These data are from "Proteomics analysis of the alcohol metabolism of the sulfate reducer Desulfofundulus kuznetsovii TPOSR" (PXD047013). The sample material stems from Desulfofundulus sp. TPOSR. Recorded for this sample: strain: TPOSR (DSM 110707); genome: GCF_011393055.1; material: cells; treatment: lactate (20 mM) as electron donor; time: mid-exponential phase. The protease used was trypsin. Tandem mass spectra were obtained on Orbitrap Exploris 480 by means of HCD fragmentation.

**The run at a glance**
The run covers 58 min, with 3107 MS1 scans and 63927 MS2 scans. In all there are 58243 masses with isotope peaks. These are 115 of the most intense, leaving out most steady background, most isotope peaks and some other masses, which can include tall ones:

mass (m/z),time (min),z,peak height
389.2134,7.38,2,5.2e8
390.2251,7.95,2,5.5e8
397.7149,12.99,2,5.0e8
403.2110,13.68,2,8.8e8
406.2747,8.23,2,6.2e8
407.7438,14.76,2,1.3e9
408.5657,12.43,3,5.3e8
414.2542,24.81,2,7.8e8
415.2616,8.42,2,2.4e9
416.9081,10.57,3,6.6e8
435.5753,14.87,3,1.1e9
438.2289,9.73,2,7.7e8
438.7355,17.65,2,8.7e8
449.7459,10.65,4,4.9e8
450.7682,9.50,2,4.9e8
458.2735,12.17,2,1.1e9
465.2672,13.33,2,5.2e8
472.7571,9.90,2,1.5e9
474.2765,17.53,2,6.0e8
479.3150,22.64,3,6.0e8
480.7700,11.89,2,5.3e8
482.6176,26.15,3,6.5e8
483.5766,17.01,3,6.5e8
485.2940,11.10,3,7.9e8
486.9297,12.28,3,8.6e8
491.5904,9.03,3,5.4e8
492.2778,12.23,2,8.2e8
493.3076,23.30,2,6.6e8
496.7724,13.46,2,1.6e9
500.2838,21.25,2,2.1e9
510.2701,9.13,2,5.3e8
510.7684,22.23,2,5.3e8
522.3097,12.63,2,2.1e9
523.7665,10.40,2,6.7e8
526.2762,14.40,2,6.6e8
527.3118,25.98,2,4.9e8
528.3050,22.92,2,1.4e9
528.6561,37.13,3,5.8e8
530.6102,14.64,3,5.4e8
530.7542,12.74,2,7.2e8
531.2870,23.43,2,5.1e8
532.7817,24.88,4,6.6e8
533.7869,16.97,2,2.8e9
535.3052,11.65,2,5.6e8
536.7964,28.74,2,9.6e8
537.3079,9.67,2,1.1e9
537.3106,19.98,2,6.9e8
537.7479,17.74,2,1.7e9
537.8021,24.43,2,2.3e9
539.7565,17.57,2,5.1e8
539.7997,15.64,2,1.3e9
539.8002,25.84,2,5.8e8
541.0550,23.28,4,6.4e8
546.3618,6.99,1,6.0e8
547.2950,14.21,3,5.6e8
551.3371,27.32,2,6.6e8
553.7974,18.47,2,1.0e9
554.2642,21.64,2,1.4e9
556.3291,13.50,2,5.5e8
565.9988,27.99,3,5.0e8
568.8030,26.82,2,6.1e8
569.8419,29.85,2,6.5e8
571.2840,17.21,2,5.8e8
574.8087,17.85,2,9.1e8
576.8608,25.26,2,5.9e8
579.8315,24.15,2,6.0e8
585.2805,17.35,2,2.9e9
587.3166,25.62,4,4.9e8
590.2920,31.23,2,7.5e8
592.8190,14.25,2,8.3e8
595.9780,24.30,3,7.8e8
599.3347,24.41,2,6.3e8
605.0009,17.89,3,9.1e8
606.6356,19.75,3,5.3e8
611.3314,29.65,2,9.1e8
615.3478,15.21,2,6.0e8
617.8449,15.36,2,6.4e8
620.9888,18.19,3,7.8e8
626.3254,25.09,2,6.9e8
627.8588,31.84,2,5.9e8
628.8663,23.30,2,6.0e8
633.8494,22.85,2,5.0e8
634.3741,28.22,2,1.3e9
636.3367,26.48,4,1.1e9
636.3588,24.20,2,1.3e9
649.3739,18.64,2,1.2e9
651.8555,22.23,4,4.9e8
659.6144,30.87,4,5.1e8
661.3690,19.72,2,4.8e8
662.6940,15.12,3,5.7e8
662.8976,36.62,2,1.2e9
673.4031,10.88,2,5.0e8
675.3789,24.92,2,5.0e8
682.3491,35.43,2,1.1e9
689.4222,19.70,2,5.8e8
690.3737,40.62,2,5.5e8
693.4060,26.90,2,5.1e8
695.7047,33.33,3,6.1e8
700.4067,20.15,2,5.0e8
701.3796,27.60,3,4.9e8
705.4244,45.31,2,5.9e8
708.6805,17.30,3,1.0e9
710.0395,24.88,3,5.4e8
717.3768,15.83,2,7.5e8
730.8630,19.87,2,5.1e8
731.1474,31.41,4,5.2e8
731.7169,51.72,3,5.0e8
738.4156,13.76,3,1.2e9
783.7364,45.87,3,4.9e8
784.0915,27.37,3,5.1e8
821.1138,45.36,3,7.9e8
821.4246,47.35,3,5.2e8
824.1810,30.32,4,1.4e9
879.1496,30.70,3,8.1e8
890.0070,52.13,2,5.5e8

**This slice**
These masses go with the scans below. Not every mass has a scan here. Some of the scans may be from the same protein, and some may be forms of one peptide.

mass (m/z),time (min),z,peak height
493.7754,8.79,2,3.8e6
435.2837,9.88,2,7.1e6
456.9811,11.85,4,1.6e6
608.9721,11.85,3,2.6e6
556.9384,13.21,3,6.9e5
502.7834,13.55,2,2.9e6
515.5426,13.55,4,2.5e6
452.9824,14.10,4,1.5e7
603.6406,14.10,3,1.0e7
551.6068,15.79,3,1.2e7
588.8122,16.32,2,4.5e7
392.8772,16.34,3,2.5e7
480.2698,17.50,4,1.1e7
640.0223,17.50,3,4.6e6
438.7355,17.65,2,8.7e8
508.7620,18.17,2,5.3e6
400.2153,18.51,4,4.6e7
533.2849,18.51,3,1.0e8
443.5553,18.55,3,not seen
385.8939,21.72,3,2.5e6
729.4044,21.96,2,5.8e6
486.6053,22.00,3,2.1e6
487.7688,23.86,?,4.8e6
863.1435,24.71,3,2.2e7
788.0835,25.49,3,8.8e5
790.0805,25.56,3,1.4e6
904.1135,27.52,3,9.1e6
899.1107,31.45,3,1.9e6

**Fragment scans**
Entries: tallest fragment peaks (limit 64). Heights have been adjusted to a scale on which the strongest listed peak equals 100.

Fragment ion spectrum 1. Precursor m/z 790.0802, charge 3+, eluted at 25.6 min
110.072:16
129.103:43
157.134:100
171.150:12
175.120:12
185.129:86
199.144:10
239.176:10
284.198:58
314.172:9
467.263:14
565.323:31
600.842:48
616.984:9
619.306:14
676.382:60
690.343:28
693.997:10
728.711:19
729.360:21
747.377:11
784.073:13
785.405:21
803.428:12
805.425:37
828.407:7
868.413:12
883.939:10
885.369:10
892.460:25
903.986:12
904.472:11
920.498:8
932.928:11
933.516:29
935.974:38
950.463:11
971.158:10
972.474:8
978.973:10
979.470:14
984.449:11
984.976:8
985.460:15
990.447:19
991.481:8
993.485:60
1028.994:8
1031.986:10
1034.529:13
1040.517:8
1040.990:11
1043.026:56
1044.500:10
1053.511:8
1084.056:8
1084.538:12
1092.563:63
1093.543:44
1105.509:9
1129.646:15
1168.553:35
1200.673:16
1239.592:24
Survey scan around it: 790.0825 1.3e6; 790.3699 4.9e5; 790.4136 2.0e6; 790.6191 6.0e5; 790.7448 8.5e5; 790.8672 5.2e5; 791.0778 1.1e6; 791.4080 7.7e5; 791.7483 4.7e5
Assigned peaks: [(129.103, "y1-H2O"), (157.134, "a2"), (171.150, "int VV-CO"), (185.129, "b2"), (199.144, "int VV"), (284.198, "b3"), (314.172, "int VVD"), (467.263, "y7^2"), (565.323, "y9^2"), (600.842, "y10^2"), (676.382, "y5"), (728.711, "y19^3"), (784.073, "p-H2O^3"), (805.425, "y6"), (883.939, "y15-NH3^2"), (892.460, "y15^2"), (933.516, "y7"), (935.974, "y16^2"), (984.976, "y17-NH3^2"), (993.485, "y17^2"), (1043.026, "y18^2"), (1084.056, "y19-NH3^2"), (1092.563, "y19^2"), (1129.646, "y9"), (1168.553, "b11"), (1200.673, "y10"), (1239.592, "b12")]
Interpretation: AIVVDSPTTFDAPVKEPERFK with a sodium ion in place of a proton (+21.982 Da) (unlocalised) (prob. 90%)

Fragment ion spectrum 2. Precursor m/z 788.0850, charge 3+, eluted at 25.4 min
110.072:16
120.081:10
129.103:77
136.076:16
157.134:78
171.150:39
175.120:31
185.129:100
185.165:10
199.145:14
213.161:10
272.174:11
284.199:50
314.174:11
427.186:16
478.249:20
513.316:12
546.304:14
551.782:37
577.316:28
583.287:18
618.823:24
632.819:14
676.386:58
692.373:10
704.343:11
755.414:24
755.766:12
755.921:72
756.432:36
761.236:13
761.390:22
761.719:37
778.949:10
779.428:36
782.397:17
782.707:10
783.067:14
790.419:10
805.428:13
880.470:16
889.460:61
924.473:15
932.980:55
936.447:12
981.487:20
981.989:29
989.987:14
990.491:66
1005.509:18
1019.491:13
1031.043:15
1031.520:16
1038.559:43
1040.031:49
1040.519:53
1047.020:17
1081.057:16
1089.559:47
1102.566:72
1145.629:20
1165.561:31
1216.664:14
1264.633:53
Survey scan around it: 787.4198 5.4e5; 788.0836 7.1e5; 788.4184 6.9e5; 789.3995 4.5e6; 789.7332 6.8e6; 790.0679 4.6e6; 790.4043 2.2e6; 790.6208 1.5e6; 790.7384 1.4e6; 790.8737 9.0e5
Compared with scan 1, this peptide measures about 5.99 Da lighter. Shared peaks include scan 1's b2, b3, y5 and y6. Shifted by that mass, divided by the ion's charge: that scan's y15^2 to 889.460, y16^2 to 932.980, y17^2 to 990.491, y18^2 to 1040.031, y19^2 to 1089.559.
Assigned peaks: [(120.081, "imm. F"), (129.103, "y1-H2O"), (157.134, "a2"), (171.150, "int VV-CO"), (185.129, "b2"), (185.165, "int IV-CO"), (199.145, "int VV"), (213.161, "int IV"), (284.199, "b3"), (314.174, "int VVD"), (676.386, "y5"), (779.428, "b15^2"), (782.397, "p-NH3^3"), (790.419, "y13^2"), (805.428, "y6"), (880.470, "y15-H2O^2"), (889.460, "y15^2"), (924.473, "y16-NH3^2"), (932.980, "y16^2"), (981.487, "y17-H2O^2"), (981.989, "y17-NH3^2"), (990.491, "y17^2"), (1031.043, "y18-H2O^2"), (1031.520, "y18-NH3^2"), (1040.031, "y18^2"), (1081.057, "y19-NH3^2"), (1089.559, "y19^2"), (1145.629, "y9"), (1216.664, "y10")]
Interpretation: AIVVDSPTTFDAP(+15.99)VKEPERFK (prob. 70%); or something else (prob. 30%)

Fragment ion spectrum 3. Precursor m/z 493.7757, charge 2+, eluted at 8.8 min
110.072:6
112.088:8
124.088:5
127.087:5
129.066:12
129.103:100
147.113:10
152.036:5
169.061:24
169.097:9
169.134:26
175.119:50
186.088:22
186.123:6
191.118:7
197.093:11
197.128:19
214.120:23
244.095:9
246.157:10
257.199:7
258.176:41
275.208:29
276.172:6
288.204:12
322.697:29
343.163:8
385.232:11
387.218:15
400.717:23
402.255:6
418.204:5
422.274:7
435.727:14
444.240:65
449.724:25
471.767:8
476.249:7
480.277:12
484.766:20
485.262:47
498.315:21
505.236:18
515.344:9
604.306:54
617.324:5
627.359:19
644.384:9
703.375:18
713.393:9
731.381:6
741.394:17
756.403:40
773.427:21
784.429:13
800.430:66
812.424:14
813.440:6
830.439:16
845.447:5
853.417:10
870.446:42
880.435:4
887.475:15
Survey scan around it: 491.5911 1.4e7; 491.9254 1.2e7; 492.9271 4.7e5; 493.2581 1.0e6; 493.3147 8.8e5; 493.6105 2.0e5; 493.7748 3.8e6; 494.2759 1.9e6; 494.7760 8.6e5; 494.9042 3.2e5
Assigned peaks: [(112.088, "imm. R-NH3"), (175.119, "y1"), (186.123, "a2"), (197.093, "b2-NH3"), (214.120, "b2"), (244.095, "int NE"), (246.157, "y2"), (258.176, "y4^2"), (322.697, "y5^2"), (343.163, "b3"), (385.232, "y3-NH3"), (387.218, "y6^2"), (402.255, "y3"), (435.727, "y7-NH3^2"), (444.240, "y7^2"), (484.766, "p-H2O^2"), (485.262, "p-NH3^2"), (498.315, "y4-NH3"), (515.344, "y4"), (627.359, "y5-NH3"), (644.384, "y5"), (713.393, "a6"), (741.394, "b6"), (756.403, "y6-NH3"), (773.427, "y6"), (784.429, "a7"), (812.424, "b7"), (870.446, "y7-NH3"), (887.475, "y7")]
Interpretation: VNEEIRAR (prob. 99%)

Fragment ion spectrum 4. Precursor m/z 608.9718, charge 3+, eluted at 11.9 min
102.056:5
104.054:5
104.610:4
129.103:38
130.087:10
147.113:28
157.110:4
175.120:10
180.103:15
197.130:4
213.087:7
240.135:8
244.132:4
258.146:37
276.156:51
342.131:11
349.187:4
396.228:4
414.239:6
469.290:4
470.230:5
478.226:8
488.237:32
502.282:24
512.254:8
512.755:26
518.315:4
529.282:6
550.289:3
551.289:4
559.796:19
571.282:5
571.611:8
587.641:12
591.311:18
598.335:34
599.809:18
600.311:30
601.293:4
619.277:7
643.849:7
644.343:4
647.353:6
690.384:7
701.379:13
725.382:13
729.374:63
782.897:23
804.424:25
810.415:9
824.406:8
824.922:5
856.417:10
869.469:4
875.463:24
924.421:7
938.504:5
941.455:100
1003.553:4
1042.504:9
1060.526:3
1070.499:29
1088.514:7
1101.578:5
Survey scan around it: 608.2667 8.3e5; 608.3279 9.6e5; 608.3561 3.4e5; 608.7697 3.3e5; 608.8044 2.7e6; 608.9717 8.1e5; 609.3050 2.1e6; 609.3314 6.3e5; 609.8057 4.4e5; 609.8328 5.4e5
Assigned peaks: [(102.056, "imm. E"), (104.054, "imm. M"), (157.110, "y1-H2O"), (175.120, "y1"), (197.130, "b2-CH4SO"), (518.315, "y4"), (551.289, "y8^2"), (571.282, "y13^3"), (571.611, "y13^3 isotope"), (587.641, "p-CH4SO^3"), (643.849, "y10^2"), (647.353, "y5"), (725.382, "y11^2"), (782.897, "y12^2"), (810.415, "y6"), (856.417, "y13^2"), (938.504, "y7"), (1101.578, "y8")]
Interpretation: LM(+15.99)DYGKYKYEQSKR (prob. 90%)

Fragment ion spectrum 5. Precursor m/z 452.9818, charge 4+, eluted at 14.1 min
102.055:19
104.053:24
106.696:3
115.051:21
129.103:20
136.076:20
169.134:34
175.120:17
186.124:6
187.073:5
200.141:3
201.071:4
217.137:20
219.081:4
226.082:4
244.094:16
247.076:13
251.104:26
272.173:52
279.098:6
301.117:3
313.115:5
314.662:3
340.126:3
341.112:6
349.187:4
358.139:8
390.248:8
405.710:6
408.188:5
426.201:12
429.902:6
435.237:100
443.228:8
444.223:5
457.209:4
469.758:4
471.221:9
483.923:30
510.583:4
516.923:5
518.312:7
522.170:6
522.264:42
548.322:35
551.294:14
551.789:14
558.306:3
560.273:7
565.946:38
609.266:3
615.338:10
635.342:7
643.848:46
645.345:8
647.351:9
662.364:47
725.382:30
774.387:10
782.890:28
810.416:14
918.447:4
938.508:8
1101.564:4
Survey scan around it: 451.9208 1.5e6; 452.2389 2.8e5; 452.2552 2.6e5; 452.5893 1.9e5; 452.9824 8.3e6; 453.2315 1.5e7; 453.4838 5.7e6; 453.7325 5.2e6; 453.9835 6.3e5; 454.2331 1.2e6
Relative to scan 4, this peptide measures about 16.00 Da lighter. The peaks in common include that scan's y5, y6, y7, y8, y8^2, y10^2, y11^2 and y12^2. Shifted by that mass, divided by the ion's charge: scan 4's y13^3 to 565.946.
Assigned peaks: [(102.055, "imm. E"), (104.053, "imm. M"), (136.076, "imm. Y"), (175.120, "y1"), (186.124, "int GK"), (217.137, "a2"), (219.081, "int MD-CO"), (247.076, "int MD"), (251.104, "int DY-CO"), (279.098, "int DY"), (349.187, "int YGK"), (390.248, "y3"), (405.710, "y6^2"), (469.758, "y7^2"), (483.923, "y11^3"), (518.312, "y4"), (522.264, "y12^3"), (551.294, "y8^2"), (565.946, "y13^3"), (615.338, "y9^2"), (635.342, "y10-NH3^2"), (643.848, "y10^2"), (647.351, "y5"), (725.382, "y11^2"), (774.387, "y12-NH3^2"), (782.890, "y12^2"), (810.416, "y6"), (938.508, "y7"), (1101.564, "y8")]
Interpretation: LMDYGKYKYEQSKR (prob. 99%)
Probable second peptide in the scan: GGENIYPR, 2+, precursor 453.23. Ions: b2 115.051, b3 244.094, y2 272.173, b4 358.139, y3 435.237, b5 471.221, y4 548.322, y5 662.364

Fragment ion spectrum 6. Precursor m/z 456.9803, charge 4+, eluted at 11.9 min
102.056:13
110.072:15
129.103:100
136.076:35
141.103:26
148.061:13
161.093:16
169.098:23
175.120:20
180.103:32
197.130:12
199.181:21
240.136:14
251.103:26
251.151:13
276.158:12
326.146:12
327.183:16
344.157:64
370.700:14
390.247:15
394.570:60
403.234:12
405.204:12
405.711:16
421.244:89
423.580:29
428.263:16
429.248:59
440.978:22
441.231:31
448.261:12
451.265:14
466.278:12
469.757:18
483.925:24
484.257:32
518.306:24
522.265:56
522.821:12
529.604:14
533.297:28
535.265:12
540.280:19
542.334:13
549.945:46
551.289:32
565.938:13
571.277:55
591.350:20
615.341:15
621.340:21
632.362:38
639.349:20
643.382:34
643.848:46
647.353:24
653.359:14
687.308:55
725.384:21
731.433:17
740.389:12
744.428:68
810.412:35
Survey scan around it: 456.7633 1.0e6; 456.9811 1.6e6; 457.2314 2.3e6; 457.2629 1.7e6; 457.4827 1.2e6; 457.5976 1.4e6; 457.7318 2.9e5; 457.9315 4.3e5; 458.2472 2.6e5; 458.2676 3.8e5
Same neutral mass as scan 4, at another charge and at about the same time. The peaks in common include that scan's y1, y4, y5, y6, y8^2, y10^2, y11^2 and y13^3.
Assigned peaks: [(102.056, "imm. E"), (136.076, "imm. Y"), (175.120, "y1"), (197.130, "b2-CH4SO"), (390.247, "y3"), (405.711, "y6^2"), (440.978, "p-CH4SO^4"), (441.231, "p-CH4SO^4 isotope"), (469.757, "y7^2"), (483.925, "y11^3"), (484.257, "y11^3 isotope"), (518.306, "y4"), (522.265, "y12^3"), (551.289, "y8^2"), (571.277, "y13^3"), (615.341, "y9^2"), (643.848, "y10^2"), (647.353, "y5"), (725.384, "y11^2"), (810.412, "y6")]
Interpretation: LM(+15.99)DYGKYKYEQSKR (prob. 99%)
Probable second peptide in the scan: TSHITVVVKEKE, 3+, precursor 457.26. Ions: y1 148.061, y2 276.158, b3 326.146, y4 533.297, b5 540.280, y5 632.362, b6 639.349, y6 731.433

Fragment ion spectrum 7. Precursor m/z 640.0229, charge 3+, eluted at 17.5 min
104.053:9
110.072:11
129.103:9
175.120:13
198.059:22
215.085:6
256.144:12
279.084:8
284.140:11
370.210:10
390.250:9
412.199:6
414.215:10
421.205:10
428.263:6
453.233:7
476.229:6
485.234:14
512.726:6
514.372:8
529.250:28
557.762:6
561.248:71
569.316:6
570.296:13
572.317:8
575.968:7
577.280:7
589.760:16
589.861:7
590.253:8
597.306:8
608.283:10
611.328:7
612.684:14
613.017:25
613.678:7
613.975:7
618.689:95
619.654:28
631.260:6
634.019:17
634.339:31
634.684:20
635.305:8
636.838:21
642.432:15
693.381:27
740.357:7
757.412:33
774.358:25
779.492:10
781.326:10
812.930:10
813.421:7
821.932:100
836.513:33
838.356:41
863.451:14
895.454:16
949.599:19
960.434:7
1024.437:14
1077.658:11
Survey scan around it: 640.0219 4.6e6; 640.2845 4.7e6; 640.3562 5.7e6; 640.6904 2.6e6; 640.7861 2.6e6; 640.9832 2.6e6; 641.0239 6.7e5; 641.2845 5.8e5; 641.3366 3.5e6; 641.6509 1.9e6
Assigned peaks: [(104.053, "imm. M"), (110.072, "imm. H"), (175.120, "y1"), (390.250, "y6^2"), (412.199, "b7-H2O^2"), (421.205, "b7^2"), (476.229, "b8-H2O^2"), (485.234, "b8^2"), (514.372, "y4"), (589.861, "y10^2"), (618.689, "p-CH4SO^3"), (634.019, "p-H2O^3"), (642.432, "y5"), (740.357, "b6"), (779.492, "y6"), (836.513, "y7"), (949.599, "y8"), (1077.658, "y9")]
Interpretation: GREIM(+15.99)HTQLGHQLLLR (prob. 99%)

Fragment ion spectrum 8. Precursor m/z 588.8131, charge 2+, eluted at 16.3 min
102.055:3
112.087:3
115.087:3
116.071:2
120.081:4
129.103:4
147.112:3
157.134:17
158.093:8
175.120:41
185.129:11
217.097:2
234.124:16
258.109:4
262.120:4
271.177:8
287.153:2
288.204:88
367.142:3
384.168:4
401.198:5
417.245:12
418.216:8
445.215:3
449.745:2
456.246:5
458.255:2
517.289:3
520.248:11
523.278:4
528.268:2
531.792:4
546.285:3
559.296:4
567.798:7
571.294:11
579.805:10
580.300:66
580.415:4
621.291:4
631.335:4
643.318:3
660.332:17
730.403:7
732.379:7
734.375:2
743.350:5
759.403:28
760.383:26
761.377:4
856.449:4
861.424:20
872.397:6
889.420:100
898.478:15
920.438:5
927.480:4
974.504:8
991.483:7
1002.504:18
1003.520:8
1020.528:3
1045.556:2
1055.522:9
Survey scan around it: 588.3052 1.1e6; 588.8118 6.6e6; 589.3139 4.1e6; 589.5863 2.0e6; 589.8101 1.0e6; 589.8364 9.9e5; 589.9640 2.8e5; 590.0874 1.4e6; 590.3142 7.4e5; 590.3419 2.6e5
Assigned peaks: [(102.055, "imm. E"), (112.087, "imm. R-NH3"), (120.081, "imm. F"), (158.093, "y1-NH3"), (175.120, "y1"), (234.124, "a2"), (262.120, "b2"), (271.177, "y2-NH3"), (288.204, "y2"), (401.198, "b3-NH3"), (417.245, "y3"), (418.216, "b3"), (445.215, "b7^2"), (449.745, "y7-NH3^2"), (458.255, "y7^2"), (517.289, "b4"), (523.278, "y8-NH3^2"), (531.792, "y8^2"), (546.285, "y4"), (579.805, "p-H2O^2"), (580.300, "p-NH3^2"), (631.335, "b5"), (660.332, "y5"), (732.379, "a6"), (743.350, "b6-NH3"), (759.403, "y6"), (760.383, "b6"), (861.424, "a7"), (872.397, "b7-NH3"), (889.420, "b7"), (898.478, "y7-NH3"), (974.504, "a8"), (1002.504, "b8"), (1045.556, "y8-NH3")]
Interpretation: NFRVNEEIR (prob. 99%)
Probable second peptide in the scan: ALAGEITPEM(+15.99)K, 2+, precursor 588.31. Ions: y1 147.112, b2 185.129, y4 520.248, y5 621.291, y6 734.375, y8 920.438, y9 991.483

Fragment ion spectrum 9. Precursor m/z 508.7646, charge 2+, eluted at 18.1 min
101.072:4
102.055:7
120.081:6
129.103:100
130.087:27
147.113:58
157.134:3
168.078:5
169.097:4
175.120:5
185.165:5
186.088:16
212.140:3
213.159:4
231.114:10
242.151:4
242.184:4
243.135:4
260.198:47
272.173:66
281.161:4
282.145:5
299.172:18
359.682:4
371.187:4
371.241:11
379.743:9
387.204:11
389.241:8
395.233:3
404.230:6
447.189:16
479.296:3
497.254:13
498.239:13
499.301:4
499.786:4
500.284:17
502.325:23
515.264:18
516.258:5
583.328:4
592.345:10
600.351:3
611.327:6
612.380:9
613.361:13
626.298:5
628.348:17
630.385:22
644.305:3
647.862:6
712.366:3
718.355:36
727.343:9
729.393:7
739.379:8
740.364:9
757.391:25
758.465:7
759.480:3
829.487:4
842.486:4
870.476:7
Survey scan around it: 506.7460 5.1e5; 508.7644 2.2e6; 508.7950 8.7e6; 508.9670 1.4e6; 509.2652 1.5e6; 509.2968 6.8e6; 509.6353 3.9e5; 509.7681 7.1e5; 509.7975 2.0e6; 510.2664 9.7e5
Assigned peaks: [(101.072, "a1"), (168.078, "b2-H2O"), (175.120, "y1"), (186.088, "b2"), (272.173, "y2"), (281.161, "b3-H2O"), (282.145, "b3-NH3"), (299.172, "b3"), (359.682, "y6^2"), (387.204, "y3"), (447.189, "int PAYD"), (718.355, "y6"), (727.343, "b7-H2O")]
Interpretation: QGIPAYDPR (prob. 98%)

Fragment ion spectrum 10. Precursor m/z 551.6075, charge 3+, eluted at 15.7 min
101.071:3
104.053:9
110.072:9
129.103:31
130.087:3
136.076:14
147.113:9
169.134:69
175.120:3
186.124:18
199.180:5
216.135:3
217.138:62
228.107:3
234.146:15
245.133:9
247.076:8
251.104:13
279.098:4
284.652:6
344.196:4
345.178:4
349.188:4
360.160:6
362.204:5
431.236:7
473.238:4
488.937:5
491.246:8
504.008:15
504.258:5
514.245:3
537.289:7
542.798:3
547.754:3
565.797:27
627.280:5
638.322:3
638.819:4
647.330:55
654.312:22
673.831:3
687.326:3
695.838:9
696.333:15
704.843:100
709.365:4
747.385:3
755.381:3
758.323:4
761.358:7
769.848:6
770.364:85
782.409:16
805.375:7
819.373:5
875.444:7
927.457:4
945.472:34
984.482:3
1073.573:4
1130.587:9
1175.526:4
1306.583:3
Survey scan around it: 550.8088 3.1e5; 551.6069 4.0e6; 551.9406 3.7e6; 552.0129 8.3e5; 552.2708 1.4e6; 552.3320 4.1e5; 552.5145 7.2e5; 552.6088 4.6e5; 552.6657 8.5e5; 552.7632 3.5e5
Compared with scan 5, this peptide measures about 156.10 Da lighter. Shifted by that mass: that scan's y3 to 234.146 (y2 here), y5 to 491.246 (y4 here), y6 to 654.312 (y5 here), y7 to 782.409 (y6 here), y8 to 945.472 (y7 here).
Assigned peaks: [(101.071, "imm. Q"), (104.053, "imm. M"), (129.103, "y1-H2O"), (130.087, "y1-NH3"), (136.076, "imm. Y"), (147.113, "y1"), (186.124, "int GK"), (216.135, "y2-H2O"), (217.138, "a2"), (234.146, "y2"), (245.133, "b2"), (247.076, "int MD"), (251.104, "int DY-CO"), (279.098, "int DY"), (344.196, "y3-H2O"), (345.178, "y3-NH3"), (349.188, "int YGK"), (360.160, "b3"), (362.204, "y3"), (473.238, "y7^2"), (491.246, "y4"), (537.289, "y8^2"), (565.797, "y9^2"), (638.322, "y10-H2O^2"), (638.819, "y10-NH3^2"), (647.330, "y10^2"), (654.312, "y5"), (695.838, "y11-H2O^2"), (696.333, "y11-NH3^2"), (704.843, "y11^2"), (761.358, "y12-H2O^2"), (770.364, "y12^2"), (782.409, "y6"), (927.457, "y7-H2O"), (945.472, "y7"), (1073.573, "y8"), (1130.587, "y9")]
Interpretation: LMDYGKYKYEQSK (prob. 99%)

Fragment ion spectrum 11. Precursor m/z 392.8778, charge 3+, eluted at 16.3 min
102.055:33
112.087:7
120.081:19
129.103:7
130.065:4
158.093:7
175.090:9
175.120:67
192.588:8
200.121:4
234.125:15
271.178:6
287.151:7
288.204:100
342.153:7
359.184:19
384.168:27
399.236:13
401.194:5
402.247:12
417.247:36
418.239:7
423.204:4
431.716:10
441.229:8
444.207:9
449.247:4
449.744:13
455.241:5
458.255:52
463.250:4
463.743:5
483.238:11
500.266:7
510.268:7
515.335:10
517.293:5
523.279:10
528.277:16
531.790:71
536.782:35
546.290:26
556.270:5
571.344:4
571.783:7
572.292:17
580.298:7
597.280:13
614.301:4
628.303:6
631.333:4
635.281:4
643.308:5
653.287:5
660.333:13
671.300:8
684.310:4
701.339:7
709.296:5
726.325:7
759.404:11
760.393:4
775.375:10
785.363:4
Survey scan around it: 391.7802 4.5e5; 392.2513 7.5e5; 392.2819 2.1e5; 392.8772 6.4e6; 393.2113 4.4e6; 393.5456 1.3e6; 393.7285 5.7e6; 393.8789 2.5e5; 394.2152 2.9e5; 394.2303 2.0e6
Same neutral mass as scan 8, in a different charge state and at about the same time. Shared peaks include scan 8's y1, y2, y3, y4, y5, y6, y7^2 and y8^2.
Assigned peaks: [(102.055, "imm. E"), (112.087, "imm. R-NH3"), (120.081, "imm. F"), (158.093, "y1-NH3"), (175.120, "y1"), (200.121, "y3-H2O^2"), (234.125, "a2"), (271.178, "y2-NH3"), (288.204, "y2"), (399.236, "y3-H2O"), (401.194, "b3-NH3"), (417.247, "y3"), (449.247, "y7-H2O^2"), (449.744, "y7-NH3^2"), (458.255, "y7^2"), (500.266, "b4-NH3"), (517.293, "b4"), (523.279, "y8-NH3^2"), (528.277, "y4-H2O"), (531.790, "y8^2"), (546.290, "y4"), (614.301, "b5-NH3"), (631.333, "b5"), (643.308, "y5-NH3"), (660.333, "y5"), (759.404, "y6")]
Interpretation: NFRVNEEIR (prob. 99%)

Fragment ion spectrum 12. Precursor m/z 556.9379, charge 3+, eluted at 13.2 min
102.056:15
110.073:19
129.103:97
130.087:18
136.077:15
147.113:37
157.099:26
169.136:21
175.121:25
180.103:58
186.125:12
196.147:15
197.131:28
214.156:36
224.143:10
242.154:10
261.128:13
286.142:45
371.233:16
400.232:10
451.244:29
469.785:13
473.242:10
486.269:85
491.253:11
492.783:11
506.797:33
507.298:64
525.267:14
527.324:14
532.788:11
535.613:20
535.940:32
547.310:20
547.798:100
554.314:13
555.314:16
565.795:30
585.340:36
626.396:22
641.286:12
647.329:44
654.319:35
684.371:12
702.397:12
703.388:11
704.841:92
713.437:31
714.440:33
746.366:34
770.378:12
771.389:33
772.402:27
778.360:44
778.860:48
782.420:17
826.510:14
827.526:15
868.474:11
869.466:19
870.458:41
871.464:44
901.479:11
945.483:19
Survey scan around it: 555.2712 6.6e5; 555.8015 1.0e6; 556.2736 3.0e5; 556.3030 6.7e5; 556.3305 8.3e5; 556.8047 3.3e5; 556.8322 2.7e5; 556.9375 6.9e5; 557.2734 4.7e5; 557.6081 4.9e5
Against scan 10, this peptide measures about 15.99 Da heavier. Shared peaks include scan 10's y4, y5, y6, y7, y7^2, y9^2, y10^2 and y11^2. Moved by the same mass, divided by the ion's charge: that scan's b2 to 261.128, y12^2 to 778.360.
Assigned peaks: [(102.056, "imm. E"), (129.103, "y1-H2O"), (130.087, "y1-NH3"), (136.077, "imm. Y"), (147.113, "y1"), (197.131, "b2-CH4SO"), (261.128, "b2"), (473.242, "y7^2"), (491.253, "y4"), (565.795, "y9^2"), (647.329, "y10^2"), (654.319, "y5"), (704.841, "y11^2"), (746.366, "y12-CH4SO^2"), (778.360, "y12^2"), (778.860, "y12^2 isotope"), (782.420, "y6"), (945.483, "y7")]
Interpretation: LM(+15.99)DYGKYKYEQSK (prob. 99%)
Probable second peptide in the scan: VGEIKVPGGQK, 2+, precursor 556.33. Ions: b2 157.099, b3 286.142, y5 486.269, b5 527.324, y6 585.340, y7 713.437

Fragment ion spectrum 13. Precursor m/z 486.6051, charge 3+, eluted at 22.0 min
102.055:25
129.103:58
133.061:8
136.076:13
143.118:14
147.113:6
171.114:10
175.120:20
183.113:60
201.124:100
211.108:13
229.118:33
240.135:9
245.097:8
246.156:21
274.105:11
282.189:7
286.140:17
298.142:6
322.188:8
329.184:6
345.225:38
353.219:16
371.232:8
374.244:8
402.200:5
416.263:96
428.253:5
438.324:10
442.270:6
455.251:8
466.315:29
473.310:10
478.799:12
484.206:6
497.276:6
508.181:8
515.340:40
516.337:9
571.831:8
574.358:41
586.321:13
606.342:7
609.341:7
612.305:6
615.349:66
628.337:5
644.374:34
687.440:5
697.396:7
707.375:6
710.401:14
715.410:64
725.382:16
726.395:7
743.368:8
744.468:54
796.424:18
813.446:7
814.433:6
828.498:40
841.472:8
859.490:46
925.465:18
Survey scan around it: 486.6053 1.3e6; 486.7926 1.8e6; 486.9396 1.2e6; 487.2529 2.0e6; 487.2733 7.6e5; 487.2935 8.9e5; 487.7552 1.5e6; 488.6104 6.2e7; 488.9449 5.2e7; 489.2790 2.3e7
Assigned peaks: [(102.055, "a1"), (143.118, "int VA-CO"), (171.114, "int VA"), (175.120, "y1"), (201.124, "a2"), (211.108, "b2-H2O"), (229.118, "b2"), (246.156, "y2"), (274.105, "int SGE"), (298.142, "b3-H2O"), (345.225, "y3"), (353.219, "int EKL-H2O"), (371.232, "int EKL"), (402.200, "int SGEK"), (416.263, "y4"), (428.253, "int GEKL"), (442.270, "int EKLA"), (478.799, "y9^2"), (484.206, "b5-H2O"), (571.831, "y11^2"), (606.342, "y12-H2O^2"), (612.305, "b6-H2O"), (615.349, "y12^2"), (644.374, "y6"), (697.396, "y7-H2O"), (715.410, "y7"), (725.382, "b7-H2O"), (796.424, "b8-H2O"), (814.433, "b8"), (828.498, "y8"), (925.465, "b9-H2O")]
Interpretation: EVSGEKLAEVAVAR (prob. 99%)

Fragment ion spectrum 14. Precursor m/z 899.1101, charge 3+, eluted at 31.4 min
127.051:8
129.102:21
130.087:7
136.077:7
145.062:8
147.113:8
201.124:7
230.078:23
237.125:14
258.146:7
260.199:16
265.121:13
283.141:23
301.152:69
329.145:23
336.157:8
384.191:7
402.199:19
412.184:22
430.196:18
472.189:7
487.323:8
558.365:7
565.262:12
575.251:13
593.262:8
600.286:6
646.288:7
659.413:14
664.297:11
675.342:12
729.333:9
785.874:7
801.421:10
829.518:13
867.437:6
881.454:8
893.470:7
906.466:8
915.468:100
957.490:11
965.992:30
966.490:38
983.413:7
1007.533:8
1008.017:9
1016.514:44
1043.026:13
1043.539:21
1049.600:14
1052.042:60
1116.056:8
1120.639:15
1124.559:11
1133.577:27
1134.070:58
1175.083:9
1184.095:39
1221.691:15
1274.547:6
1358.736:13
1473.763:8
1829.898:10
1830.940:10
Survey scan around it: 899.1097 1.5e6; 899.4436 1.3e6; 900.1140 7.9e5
Assigned peaks: [(129.102, "y1-H2O"), (130.087, "y1-NH3"), (136.077, "imm. Y"), (145.062, "a2"), (147.113, "y1"), (201.124, "int VT"), (230.078, "b3"), (237.125, "int TY-CO"), (258.146, "int GVT"), (260.199, "y2"), (265.121, "int TY"), (301.152, "a4"), (329.145, "b4"), (336.157, "int TYA"), (402.199, "a5"), (412.184, "b5-H2O"), (430.196, "b5"), (472.189, "int PMGAD"), (487.323, "y4"), (558.365, "y5"), (565.262, "a6"), (575.251, "b6-H2O"), (593.262, "b6"), (646.288, "b7-H2O"), (659.413, "y6"), (664.297, "b7"), (801.421, "y16^2"), (829.518, "y8"), (906.466, "y18-H2O^2"), (915.468, "y18^2"), (957.490, "y19-NH3^2"), (965.992, "y19^2"), (966.490, "y19^2 isotope"), (1008.017, "y20-NH3^2"), (1016.514, "y20^2"), (1043.026, "y21-H2O^2"), (1049.600, "y10"), (1052.042, "y21^2"), (1120.639, "y11"), (1124.559, "y22-H2O^2"), (1133.577, "y22^2"), (1134.070, "y22^2 isotope"), (1175.083, "y23-H2O^2"), (1184.095, "y23^2"), (1221.691, "y12"), (1358.736, "y13"), (1473.763, "y14")]
Interpretation: GN(+0.98)GVTYATTPMGADHTAGYAVTANILK (prob. 95%)

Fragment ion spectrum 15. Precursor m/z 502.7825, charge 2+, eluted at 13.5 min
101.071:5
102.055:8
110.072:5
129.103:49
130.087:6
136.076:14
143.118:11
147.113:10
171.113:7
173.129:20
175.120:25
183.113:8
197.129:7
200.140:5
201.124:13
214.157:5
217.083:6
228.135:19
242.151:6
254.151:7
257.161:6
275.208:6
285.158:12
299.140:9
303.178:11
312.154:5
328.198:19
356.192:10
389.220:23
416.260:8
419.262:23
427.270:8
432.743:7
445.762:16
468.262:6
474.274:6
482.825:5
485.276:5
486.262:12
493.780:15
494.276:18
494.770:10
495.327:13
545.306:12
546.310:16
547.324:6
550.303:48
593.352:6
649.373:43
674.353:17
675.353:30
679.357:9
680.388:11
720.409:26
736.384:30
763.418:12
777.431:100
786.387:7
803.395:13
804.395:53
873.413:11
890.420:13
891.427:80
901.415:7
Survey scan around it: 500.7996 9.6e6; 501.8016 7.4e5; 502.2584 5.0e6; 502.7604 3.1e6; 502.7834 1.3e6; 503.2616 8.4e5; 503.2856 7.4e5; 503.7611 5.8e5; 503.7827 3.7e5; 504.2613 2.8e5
Assigned peaks: [(129.103, "y1-H2O"), (130.087, "y1-NH3"), (147.113, "y1"), (200.140, "a3"), (228.135, "b3"), (242.151, "int LGA"), (257.161, "a4"), (275.208, "y2"), (285.158, "b4"), (328.198, "a5"), (356.192, "b5"), (389.220, "y8^2"), (419.262, "y4"), (445.762, "y9^2"), (474.274, "y10^2"), (493.780, "p-H2O^2"), (550.303, "y5"), (649.373, "y6"), (720.409, "y7"), (777.431, "y8")]
Interpretation: GGLGAVMGSKK (prob. 99%)
Probable second peptide in the scan: LSEEEIQR, 2+, precursor 502.26. Ions: y1 175.120, b2 201.124, y2 303.178, y3 416.260, y4 545.306, y5 674.353, y6 803.395, y7 890.420

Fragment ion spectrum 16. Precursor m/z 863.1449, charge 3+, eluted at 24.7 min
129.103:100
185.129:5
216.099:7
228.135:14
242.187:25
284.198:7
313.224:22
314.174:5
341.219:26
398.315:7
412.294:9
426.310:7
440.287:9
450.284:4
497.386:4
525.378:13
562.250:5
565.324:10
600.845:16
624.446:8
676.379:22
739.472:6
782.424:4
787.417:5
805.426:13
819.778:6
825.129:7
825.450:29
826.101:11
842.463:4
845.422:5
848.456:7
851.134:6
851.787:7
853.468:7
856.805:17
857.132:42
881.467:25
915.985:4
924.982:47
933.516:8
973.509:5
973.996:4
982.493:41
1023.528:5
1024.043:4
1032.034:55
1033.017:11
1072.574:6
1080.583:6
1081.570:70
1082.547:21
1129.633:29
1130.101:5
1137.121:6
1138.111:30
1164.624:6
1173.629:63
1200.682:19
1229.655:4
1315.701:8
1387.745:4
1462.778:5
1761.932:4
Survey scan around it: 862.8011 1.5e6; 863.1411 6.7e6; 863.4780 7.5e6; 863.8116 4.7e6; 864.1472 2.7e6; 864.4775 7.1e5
Against scan 1, this peptide measures about 219.19 Da heavier. The peaks in common include that scan's y5, y6, y7, y9, y9^2, y10 and y10^2. Shifted by that mass: that scan's b11 to 1387.745 (b13 here).
Assigned peaks: [(129.103, "y1-H2O"), (185.129, "int AI"), (242.187, "b2"), (284.198, "int AIV"), (313.224, "b3"), (314.174, "int VVD"), (398.315, "a4"), (412.294, "int KAIV"), (426.310, "b4"), (450.284, "y3"), (497.386, "a5"), (525.378, "b5"), (562.250, "int PTTFD"), (565.324, "y9^2"), (600.845, "y10^2"), (624.446, "b6"), (676.379, "y5"), (739.472, "b7"), (782.424, "y13^2"), (787.417, "y6-H2O"), (805.426, "y6"), (825.450, "y22^3"), (857.132, "p-H2O^3"), (881.467, "y15^2"), (915.985, "y16-H2O^2"), (924.982, "y16^2"), (933.516, "y7"), (973.996, "y17-NH3^2"), (982.493, "y17^2"), (1023.528, "y18-NH3^2"), (1032.034, "y18^2"), (1072.574, "y19-H2O^2"), (1081.570, "y19^2"), (1129.633, "y9"), (1138.111, "y20^2"), (1164.624, "y21-H2O^2"), (1173.629, "y21^2"), (1200.682, "y10"), (1315.701, "y11"), (1387.745, "b13"), (1462.778, "y12"), (1761.932, "y15")]
Interpretation: IKAIVVDSPTTFDAPVKEPERFK (prob. 99%)

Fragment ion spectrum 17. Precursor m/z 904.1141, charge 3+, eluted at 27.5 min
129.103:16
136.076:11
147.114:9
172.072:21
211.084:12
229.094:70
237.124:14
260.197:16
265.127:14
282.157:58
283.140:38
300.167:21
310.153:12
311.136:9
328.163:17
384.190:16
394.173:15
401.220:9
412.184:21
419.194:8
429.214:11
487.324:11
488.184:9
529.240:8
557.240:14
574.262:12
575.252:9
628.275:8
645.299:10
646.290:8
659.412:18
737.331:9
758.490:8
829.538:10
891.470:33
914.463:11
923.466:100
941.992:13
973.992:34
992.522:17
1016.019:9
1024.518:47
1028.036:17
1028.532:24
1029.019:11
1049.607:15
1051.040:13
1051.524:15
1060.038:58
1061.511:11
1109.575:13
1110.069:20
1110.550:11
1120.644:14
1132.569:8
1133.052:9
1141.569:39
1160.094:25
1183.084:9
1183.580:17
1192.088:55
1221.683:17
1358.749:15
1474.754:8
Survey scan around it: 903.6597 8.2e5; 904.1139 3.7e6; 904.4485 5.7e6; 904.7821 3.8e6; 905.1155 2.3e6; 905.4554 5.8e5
Relative to scan 14, this peptide measures about 15.01 Da heavier. Shared peaks include scan 14's y1, y2, y4, y6, y10, y11, y12 and y13.
Assigned peaks: [(129.103, "y1-H2O"), (136.076, "imm. Y"), (147.114, "y1"), (172.072, "b2"), (211.084, "b3-H2O"), (229.094, "b3"), (260.197, "y2"), (300.167, "a4"), (310.153, "b4-H2O"), (311.136, "b4-NH3"), (328.163, "b4"), (412.184, "b5-NH3"), (429.214, "b5"), (487.324, "y4"), (488.184, "int PM(+15.99)GAD"), (574.262, "b6-H2O"), (575.252, "b6-NH3"), (645.299, "b7-H2O"), (646.290, "b7-NH3"), (659.412, "y6"), (758.490, "y7"), (891.470, "y18-CH4SO^2"), (914.463, "y18-H2O^2"), (923.466, "y18^2"), (941.992, "y19-CH4SO^2"), (973.992, "y19^2"), (992.522, "y20-CH4SO^2"), (1016.019, "y20-NH3^2"), (1024.518, "y20^2"), (1028.036, "y21-CH4SO^2"), (1028.532, "y21-CH4SO^2 isotope"), (1049.607, "y10"), (1051.040, "y21-H2O^2"), (1051.524, "y21-NH3^2"), (1060.038, "y21^2"), (1120.644, "y11"), (1132.569, "y22-H2O^2"), (1133.052, "y22-NH3^2"), (1141.569, "y22^2"), (1160.094, "y23-CH4SO^2"), (1183.084, "y23-H2O^2"), (1183.580, "y23-NH3^2"), (1192.088, "y23^2"), (1221.683, "y12"), (1358.749, "y13")]
Interpretation: GNGVTYATTPM(+15.99)GADHTAGYAVTANILK (prob. 98%)

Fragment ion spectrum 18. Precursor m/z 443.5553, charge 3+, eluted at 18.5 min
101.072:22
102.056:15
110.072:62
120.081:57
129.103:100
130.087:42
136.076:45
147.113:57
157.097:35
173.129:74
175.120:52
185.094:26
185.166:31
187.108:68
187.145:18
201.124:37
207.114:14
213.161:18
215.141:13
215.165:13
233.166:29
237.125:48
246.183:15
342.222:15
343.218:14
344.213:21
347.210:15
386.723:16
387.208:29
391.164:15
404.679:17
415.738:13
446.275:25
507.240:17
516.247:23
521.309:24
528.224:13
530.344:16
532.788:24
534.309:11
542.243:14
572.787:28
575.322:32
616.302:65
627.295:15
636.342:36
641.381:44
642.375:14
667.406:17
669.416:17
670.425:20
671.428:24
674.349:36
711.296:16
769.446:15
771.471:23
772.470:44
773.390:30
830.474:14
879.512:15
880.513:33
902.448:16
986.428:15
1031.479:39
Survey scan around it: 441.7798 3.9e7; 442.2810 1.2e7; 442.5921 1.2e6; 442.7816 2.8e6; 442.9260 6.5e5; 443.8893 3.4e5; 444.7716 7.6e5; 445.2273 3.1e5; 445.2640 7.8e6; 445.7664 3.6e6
Assigned peaks: [(101.072, "imm. Q"), (102.056, "imm. E"), (110.072, "imm. H"), (120.081, "imm. F"), (129.103, "y1-H2O"), (130.087, "y1-NH3"), (147.113, "y1"), (157.097, "a2"), (185.094, "b2"), (246.183, "y2"), (387.208, "y6^2"), (391.164, "int DFQ"), (404.679, "b7^2"), (507.240, "y8-H2O^2"), (516.247, "y8^2"), (521.309, "y4"), (528.224, "int HDFQ"), (542.243, "b9^2"), (572.787, "y9^2"), (616.302, "y10^2"), (636.342, "y5"), (773.390, "y6"), (902.448, "y7"), (1031.479, "y8")]
Interpretation: PSIEEHDFQVK (prob. 99%)

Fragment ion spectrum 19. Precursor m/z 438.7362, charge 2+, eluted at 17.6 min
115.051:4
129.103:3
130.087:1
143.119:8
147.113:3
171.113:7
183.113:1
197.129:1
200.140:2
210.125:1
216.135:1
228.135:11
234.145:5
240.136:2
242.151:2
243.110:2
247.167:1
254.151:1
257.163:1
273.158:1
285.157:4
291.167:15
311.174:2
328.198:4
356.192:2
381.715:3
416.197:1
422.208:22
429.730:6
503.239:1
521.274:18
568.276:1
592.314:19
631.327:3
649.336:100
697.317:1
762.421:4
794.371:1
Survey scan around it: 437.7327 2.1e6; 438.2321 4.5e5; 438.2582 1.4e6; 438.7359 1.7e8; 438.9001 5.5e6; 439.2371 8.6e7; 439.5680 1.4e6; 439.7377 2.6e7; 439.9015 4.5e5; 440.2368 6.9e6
Relative to scan 15, this peptide measures about 128.09 Da lighter. Shared peaks include scan 15's b3, b4, b5 and y1. Shifted by that mass: scan 15's y4 to 291.167 (y3 here), y5 to 422.208 (y4 here), y6 to 521.274 (y5 here), y7 to 592.314 (y6 here), y8 to 649.336 (y7 here).
Assigned peaks: [(115.051, "b2"), (129.103, "y1-H2O"), (130.087, "y1-NH3"), (143.119, "int GL-CO"), (147.113, "y1"), (171.113, "int GL"), (200.140, "a3"), (210.125, "b3-H2O"), (216.135, "y2-H2O"), (228.135, "b3"), (234.145, "y2"), (242.151, "int LGA"), (257.163, "a4"), (273.158, "y3-H2O"), (285.157, "b4"), (291.167, "y3"), (328.198, "a5"), (356.192, "b5"), (381.715, "y8^2"), (422.208, "y4"), (429.730, "p-H2O^2"), (521.274, "y5"), (592.314, "y6"), (631.327, "y7-H2O"), (649.336, "y7"), (762.421, "y8")]
Interpretation: GGLGAVMGSK (prob. 99%)

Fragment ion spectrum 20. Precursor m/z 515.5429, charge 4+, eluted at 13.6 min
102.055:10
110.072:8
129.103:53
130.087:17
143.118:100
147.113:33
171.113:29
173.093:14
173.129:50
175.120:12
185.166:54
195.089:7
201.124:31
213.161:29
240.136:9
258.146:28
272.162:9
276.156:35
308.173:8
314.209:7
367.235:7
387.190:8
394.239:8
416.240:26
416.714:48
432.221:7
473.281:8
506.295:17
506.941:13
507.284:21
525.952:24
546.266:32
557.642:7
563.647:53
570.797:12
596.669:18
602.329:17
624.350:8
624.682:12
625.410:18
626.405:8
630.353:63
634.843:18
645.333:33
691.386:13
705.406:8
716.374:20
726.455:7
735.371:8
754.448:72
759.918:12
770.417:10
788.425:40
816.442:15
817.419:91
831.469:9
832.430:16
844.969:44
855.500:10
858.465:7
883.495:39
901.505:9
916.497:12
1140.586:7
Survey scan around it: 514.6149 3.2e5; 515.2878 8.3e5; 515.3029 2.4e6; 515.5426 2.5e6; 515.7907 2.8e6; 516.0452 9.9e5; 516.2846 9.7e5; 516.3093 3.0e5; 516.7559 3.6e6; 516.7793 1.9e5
Assigned peaks: [(102.055, "imm. E"), (110.072, "imm. H"), (143.118, "a2"), (171.113, "b2"), (175.120, "y1"), (272.162, "b3"), (308.173, "int IGH"), (314.209, "int TVI"), (416.240, "y7^2"), (473.281, "y4"), (506.941, "y13^3"), (525.952, "y14^3"), (563.647, "y15^3"), (570.797, "y10^2"), (596.669, "y16^3"), (602.329, "y5"), (630.353, "y17^3"), (634.843, "y11^2"), (691.386, "y12^2"), (759.918, "y13^2"), (788.425, "y14^2"), (831.469, "y7"), (844.969, "y15^2"), (1140.586, "y10")]
Interpretation: AVTVIGHLKGHDTKENLAR (prob. 99%)

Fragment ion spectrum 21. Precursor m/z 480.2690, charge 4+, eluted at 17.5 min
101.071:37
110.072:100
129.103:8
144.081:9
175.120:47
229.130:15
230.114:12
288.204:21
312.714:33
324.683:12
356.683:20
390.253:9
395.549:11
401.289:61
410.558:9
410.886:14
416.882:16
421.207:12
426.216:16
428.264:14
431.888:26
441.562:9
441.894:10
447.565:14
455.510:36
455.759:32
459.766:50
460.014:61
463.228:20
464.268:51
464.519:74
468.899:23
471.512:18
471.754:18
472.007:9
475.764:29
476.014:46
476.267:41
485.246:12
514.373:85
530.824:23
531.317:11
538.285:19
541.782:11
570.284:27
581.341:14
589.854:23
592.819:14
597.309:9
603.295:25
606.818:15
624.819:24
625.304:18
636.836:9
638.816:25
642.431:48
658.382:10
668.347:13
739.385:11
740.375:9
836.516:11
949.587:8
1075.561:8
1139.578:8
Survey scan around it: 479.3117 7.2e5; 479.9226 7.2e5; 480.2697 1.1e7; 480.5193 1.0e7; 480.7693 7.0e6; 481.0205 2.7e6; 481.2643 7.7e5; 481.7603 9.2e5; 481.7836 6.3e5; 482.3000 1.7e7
Same neutral mass as scan 7, at another charge and at about the same time. The peaks in common include scan 7's b7^2, y1, y4, y5, y6^2, y7, y8 and y10^2.
Assigned peaks: [(101.071, "imm. Q"), (110.072, "imm. H"), (175.120, "y1"), (230.114, "int TQ"), (288.204, "y2"), (390.253, "y6^2"), (401.289, "y3"), (421.207, "b7^2"), (426.216, "b11^3"), (464.268, "p-CH4SO^4"), (464.519, "p-CH4SO^4 isotope"), (468.899, "b12^3"), (475.764, "p-H2O^4"), (476.014, "p-NH3^4"), (476.267, "p-NH3^4 isotope"), (514.373, "y4"), (530.824, "y9-NH3^2"), (541.782, "b9^2"), (570.284, "b10^2"), (581.341, "y10-NH3^2"), (589.854, "y10^2"), (603.295, "b5"), (638.816, "b11^2"), (642.431, "y5"), (658.382, "y11^2"), (836.516, "y7"), (949.587, "y8"), (1139.578, "b10")]
Interpretation: GREIM(+15.99)HTQLGHQLLLR (prob. 99%)

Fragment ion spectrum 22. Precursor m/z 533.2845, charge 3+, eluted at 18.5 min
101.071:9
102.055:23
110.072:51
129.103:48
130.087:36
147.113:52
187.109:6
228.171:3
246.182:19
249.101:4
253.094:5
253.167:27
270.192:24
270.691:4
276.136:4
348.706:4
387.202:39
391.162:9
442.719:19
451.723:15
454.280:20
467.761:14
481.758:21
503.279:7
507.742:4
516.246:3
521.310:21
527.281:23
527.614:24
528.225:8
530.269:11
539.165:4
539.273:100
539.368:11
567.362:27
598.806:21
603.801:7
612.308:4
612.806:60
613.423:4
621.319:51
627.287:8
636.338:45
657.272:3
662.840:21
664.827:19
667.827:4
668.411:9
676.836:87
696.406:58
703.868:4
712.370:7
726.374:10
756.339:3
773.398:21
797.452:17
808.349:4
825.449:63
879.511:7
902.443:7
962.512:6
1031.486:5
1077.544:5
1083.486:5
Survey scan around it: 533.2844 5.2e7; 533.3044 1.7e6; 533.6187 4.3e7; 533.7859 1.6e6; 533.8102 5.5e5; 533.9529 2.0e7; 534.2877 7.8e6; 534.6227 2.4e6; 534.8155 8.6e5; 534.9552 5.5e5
Compared with scan 18, this peptide measures about 269.19 Da heavier. The peaks in common include that scan's y2, y4, y5, y6, y6^2, y7, y8 and y8^2. Moved by the same mass, divided by the ion's charge: that scan's b2 to 454.280 (b4 here), b7^2 to 539.273 (b9^2 here), b9^2 to 676.836 (b11^2 here).
Assigned peaks: [(101.071, "imm. Q"), (102.055, "imm. E"), (110.072, "imm. H"), (129.103, "y1-H2O"), (130.087, "y1-NH3"), (147.113, "y1"), (228.171, "y2-H2O"), (246.182, "y2"), (253.094, "int HD"), (253.167, "b2-NH3"), (270.192, "b2"), (276.136, "int FQ"), (348.706, "b6^2"), (387.202, "y6^2"), (391.162, "int DFQ"), (442.719, "y7-H2O^2"), (451.723, "y7^2"), (454.280, "b4"), (481.758, "b8^2"), (516.246, "y8^2"), (521.310, "y4"), (527.281, "p-H2O^3"), (527.614, "p-NH3^3"), (528.225, "int HDFQ"), (530.269, "b9-H2O^2"), (539.273, "b9^2"), (539.368, "a5"), (567.362, "b5"), (603.801, "b10-H2O^2"), (612.806, "b10^2"), (636.338, "y5"), (664.827, "y11^2"), (667.827, "b11-H2O^2"), (668.411, "a6"), (676.836, "b11^2"), (696.406, "b6"), (726.374, "b12^2"), (773.398, "y6"), (797.452, "a7"), (825.449, "b7"), (902.443, "y7"), (962.512, "b8"), (1031.486, "y8"), (1077.544, "b9")]
Interpretation: LRPSIEEHDFQVK (prob. 99%)

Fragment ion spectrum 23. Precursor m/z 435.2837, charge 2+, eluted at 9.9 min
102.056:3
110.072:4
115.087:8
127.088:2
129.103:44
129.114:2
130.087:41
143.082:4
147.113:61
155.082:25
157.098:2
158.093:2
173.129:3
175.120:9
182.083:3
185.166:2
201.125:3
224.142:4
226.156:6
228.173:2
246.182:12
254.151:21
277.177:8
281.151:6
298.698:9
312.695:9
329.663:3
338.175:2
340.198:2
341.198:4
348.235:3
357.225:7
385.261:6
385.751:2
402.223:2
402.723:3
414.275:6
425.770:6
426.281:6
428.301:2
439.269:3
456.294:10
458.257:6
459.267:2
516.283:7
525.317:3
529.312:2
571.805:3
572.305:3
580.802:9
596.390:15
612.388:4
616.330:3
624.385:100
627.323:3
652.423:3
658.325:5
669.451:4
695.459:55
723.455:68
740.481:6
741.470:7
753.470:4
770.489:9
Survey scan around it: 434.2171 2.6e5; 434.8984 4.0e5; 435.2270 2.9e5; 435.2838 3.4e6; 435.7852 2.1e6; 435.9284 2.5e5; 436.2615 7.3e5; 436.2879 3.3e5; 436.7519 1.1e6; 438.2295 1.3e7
Assigned peaks: [(129.103, "y1-H2O"), (129.114, "imm. R"), (130.087, "y1-NH3"), (147.113, "y1"), (173.129, "a2"), (201.125, "b2"), (228.173, "y2-H2O"), (246.182, "y2"), (277.177, "b5^2"), (312.695, "b6^2"), (340.198, "b3-NH3"), (357.225, "b3"), (385.751, "y7^2"), (414.275, "y4"), (426.281, "p-H2O^2"), (428.301, "a4"), (439.269, "b4-NH3"), (456.294, "b4"), (596.390, "a6"), (624.385, "b6"), (652.423, "y6-NH3"), (669.451, "y6"), (695.459, "a7"), (723.455, "b7"), (753.470, "y7-NH3"), (770.489, "y7")]
Interpretation: VTRVPAVK (prob. 99%)

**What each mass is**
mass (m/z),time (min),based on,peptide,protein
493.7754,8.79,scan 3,VNEEIRAR,infC
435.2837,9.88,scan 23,VTRVPAVK,Aldehyde:ferredoxin oxidoreductase (A0A1M6EA57)
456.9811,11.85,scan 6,LM(+15.99)DYGKYKYEQSKR,infC
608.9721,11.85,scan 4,LM(+15.99)DYGKYKYEQSKR,infC
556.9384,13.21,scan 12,LM(+15.99)DYGKYKYEQSK,infC
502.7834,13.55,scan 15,GGLGAVMGSKK,Aldehyde:ferredoxin oxidoreductase (A0A1M6EA57)
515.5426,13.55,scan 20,AVTVIGHLKGHDTKENLAR,accA
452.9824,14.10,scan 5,LMDYGKYKYEQSKR,infC
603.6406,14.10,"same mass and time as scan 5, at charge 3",LMDYGKYKYEQSKR,infC
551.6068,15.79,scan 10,LMDYGKYKYEQSK,infC
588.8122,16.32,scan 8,NFRVNEEIR,infC
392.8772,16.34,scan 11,NFRVNEEIR,infC
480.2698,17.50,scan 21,GREIM(+15.99)HTQLGHQLLLR,infC
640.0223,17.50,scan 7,GREIM(+15.99)HTQLGHQLLLR,infC
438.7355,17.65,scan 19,GGLGAVMGSK,Aldehyde:ferredoxin oxidoreductase (A0A1M6EA57)
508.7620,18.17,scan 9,QGIPAYDPR,Aldehyde:ferredoxin oxidoreductase (A0A1M6EA57)
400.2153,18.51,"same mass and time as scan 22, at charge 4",LRPSIEEHDFQVK,infC
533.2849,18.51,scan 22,LRPSIEEHDFQVK,infC
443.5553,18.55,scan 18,PSIEEHDFQVK,infC
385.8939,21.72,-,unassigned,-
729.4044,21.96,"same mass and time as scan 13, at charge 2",EVSGEKLAEVAVAR,Aldehyde:ferredoxin oxidoreductase (A0A1M6EA57)
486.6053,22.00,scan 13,EVSGEKLAEVAVAR,Aldehyde:ferredoxin oxidoreductase (A0A1M6EA57)
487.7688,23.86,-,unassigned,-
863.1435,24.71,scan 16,IKAIVVDSPTTFDAPVKEPERFK,Aldehyde:ferredoxin oxidoreductase (A0A1M6EA57)
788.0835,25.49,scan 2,AIVVDSPTTFDAP(+15.99)VKEPERFK (uncertain),"Aldehyde:ferredoxin oxidoreductase (A0A1M6EA57), if the peptide is right"
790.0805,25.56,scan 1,AIVVDSPTTFDAPVKEPERFK with a sodium ion in place of a proton (+21.982 Da); the site is not settled,Aldehyde:ferredoxin oxidoreductase (A0A1M6EA57)
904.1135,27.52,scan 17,GNGVTYATTPM(+15.99)GADHTAGYAVTANILK,Aldehyde:ferredoxin oxidoreductase (A0A1M6EA57)
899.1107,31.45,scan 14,GN(+0.98)GVTYATTPMGADHTAGYAVTANILK,Aldehyde:ferredoxin oxidoreductase (A0A1M6EA57)

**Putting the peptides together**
- Scans 1, 9, 13, 14, 15, 16, 17, 19 and 23: 8 peptides of Aldehyde:ferredoxin oxidoreductase (SAMN02745219_01163, A0A1M6EA57, Desulfofundulus thermosubterraneus). These scans cover residues 188-221, 274-287, 406-413, 415-423 and 427-453 of its 576 residues. Scan 2 may belong here too.
- Scans 3, 4, 5, 6, 7, 8, 10, 11, 12, 18, 21 and 22: 7 peptides of Translation initiation factor IF-3 (infC, A0A1M6F777, Desulfofundulus thermosubterraneus). These scans cover residues 18-28, 73-86, 104-116 and 138-153 of its 204 residues.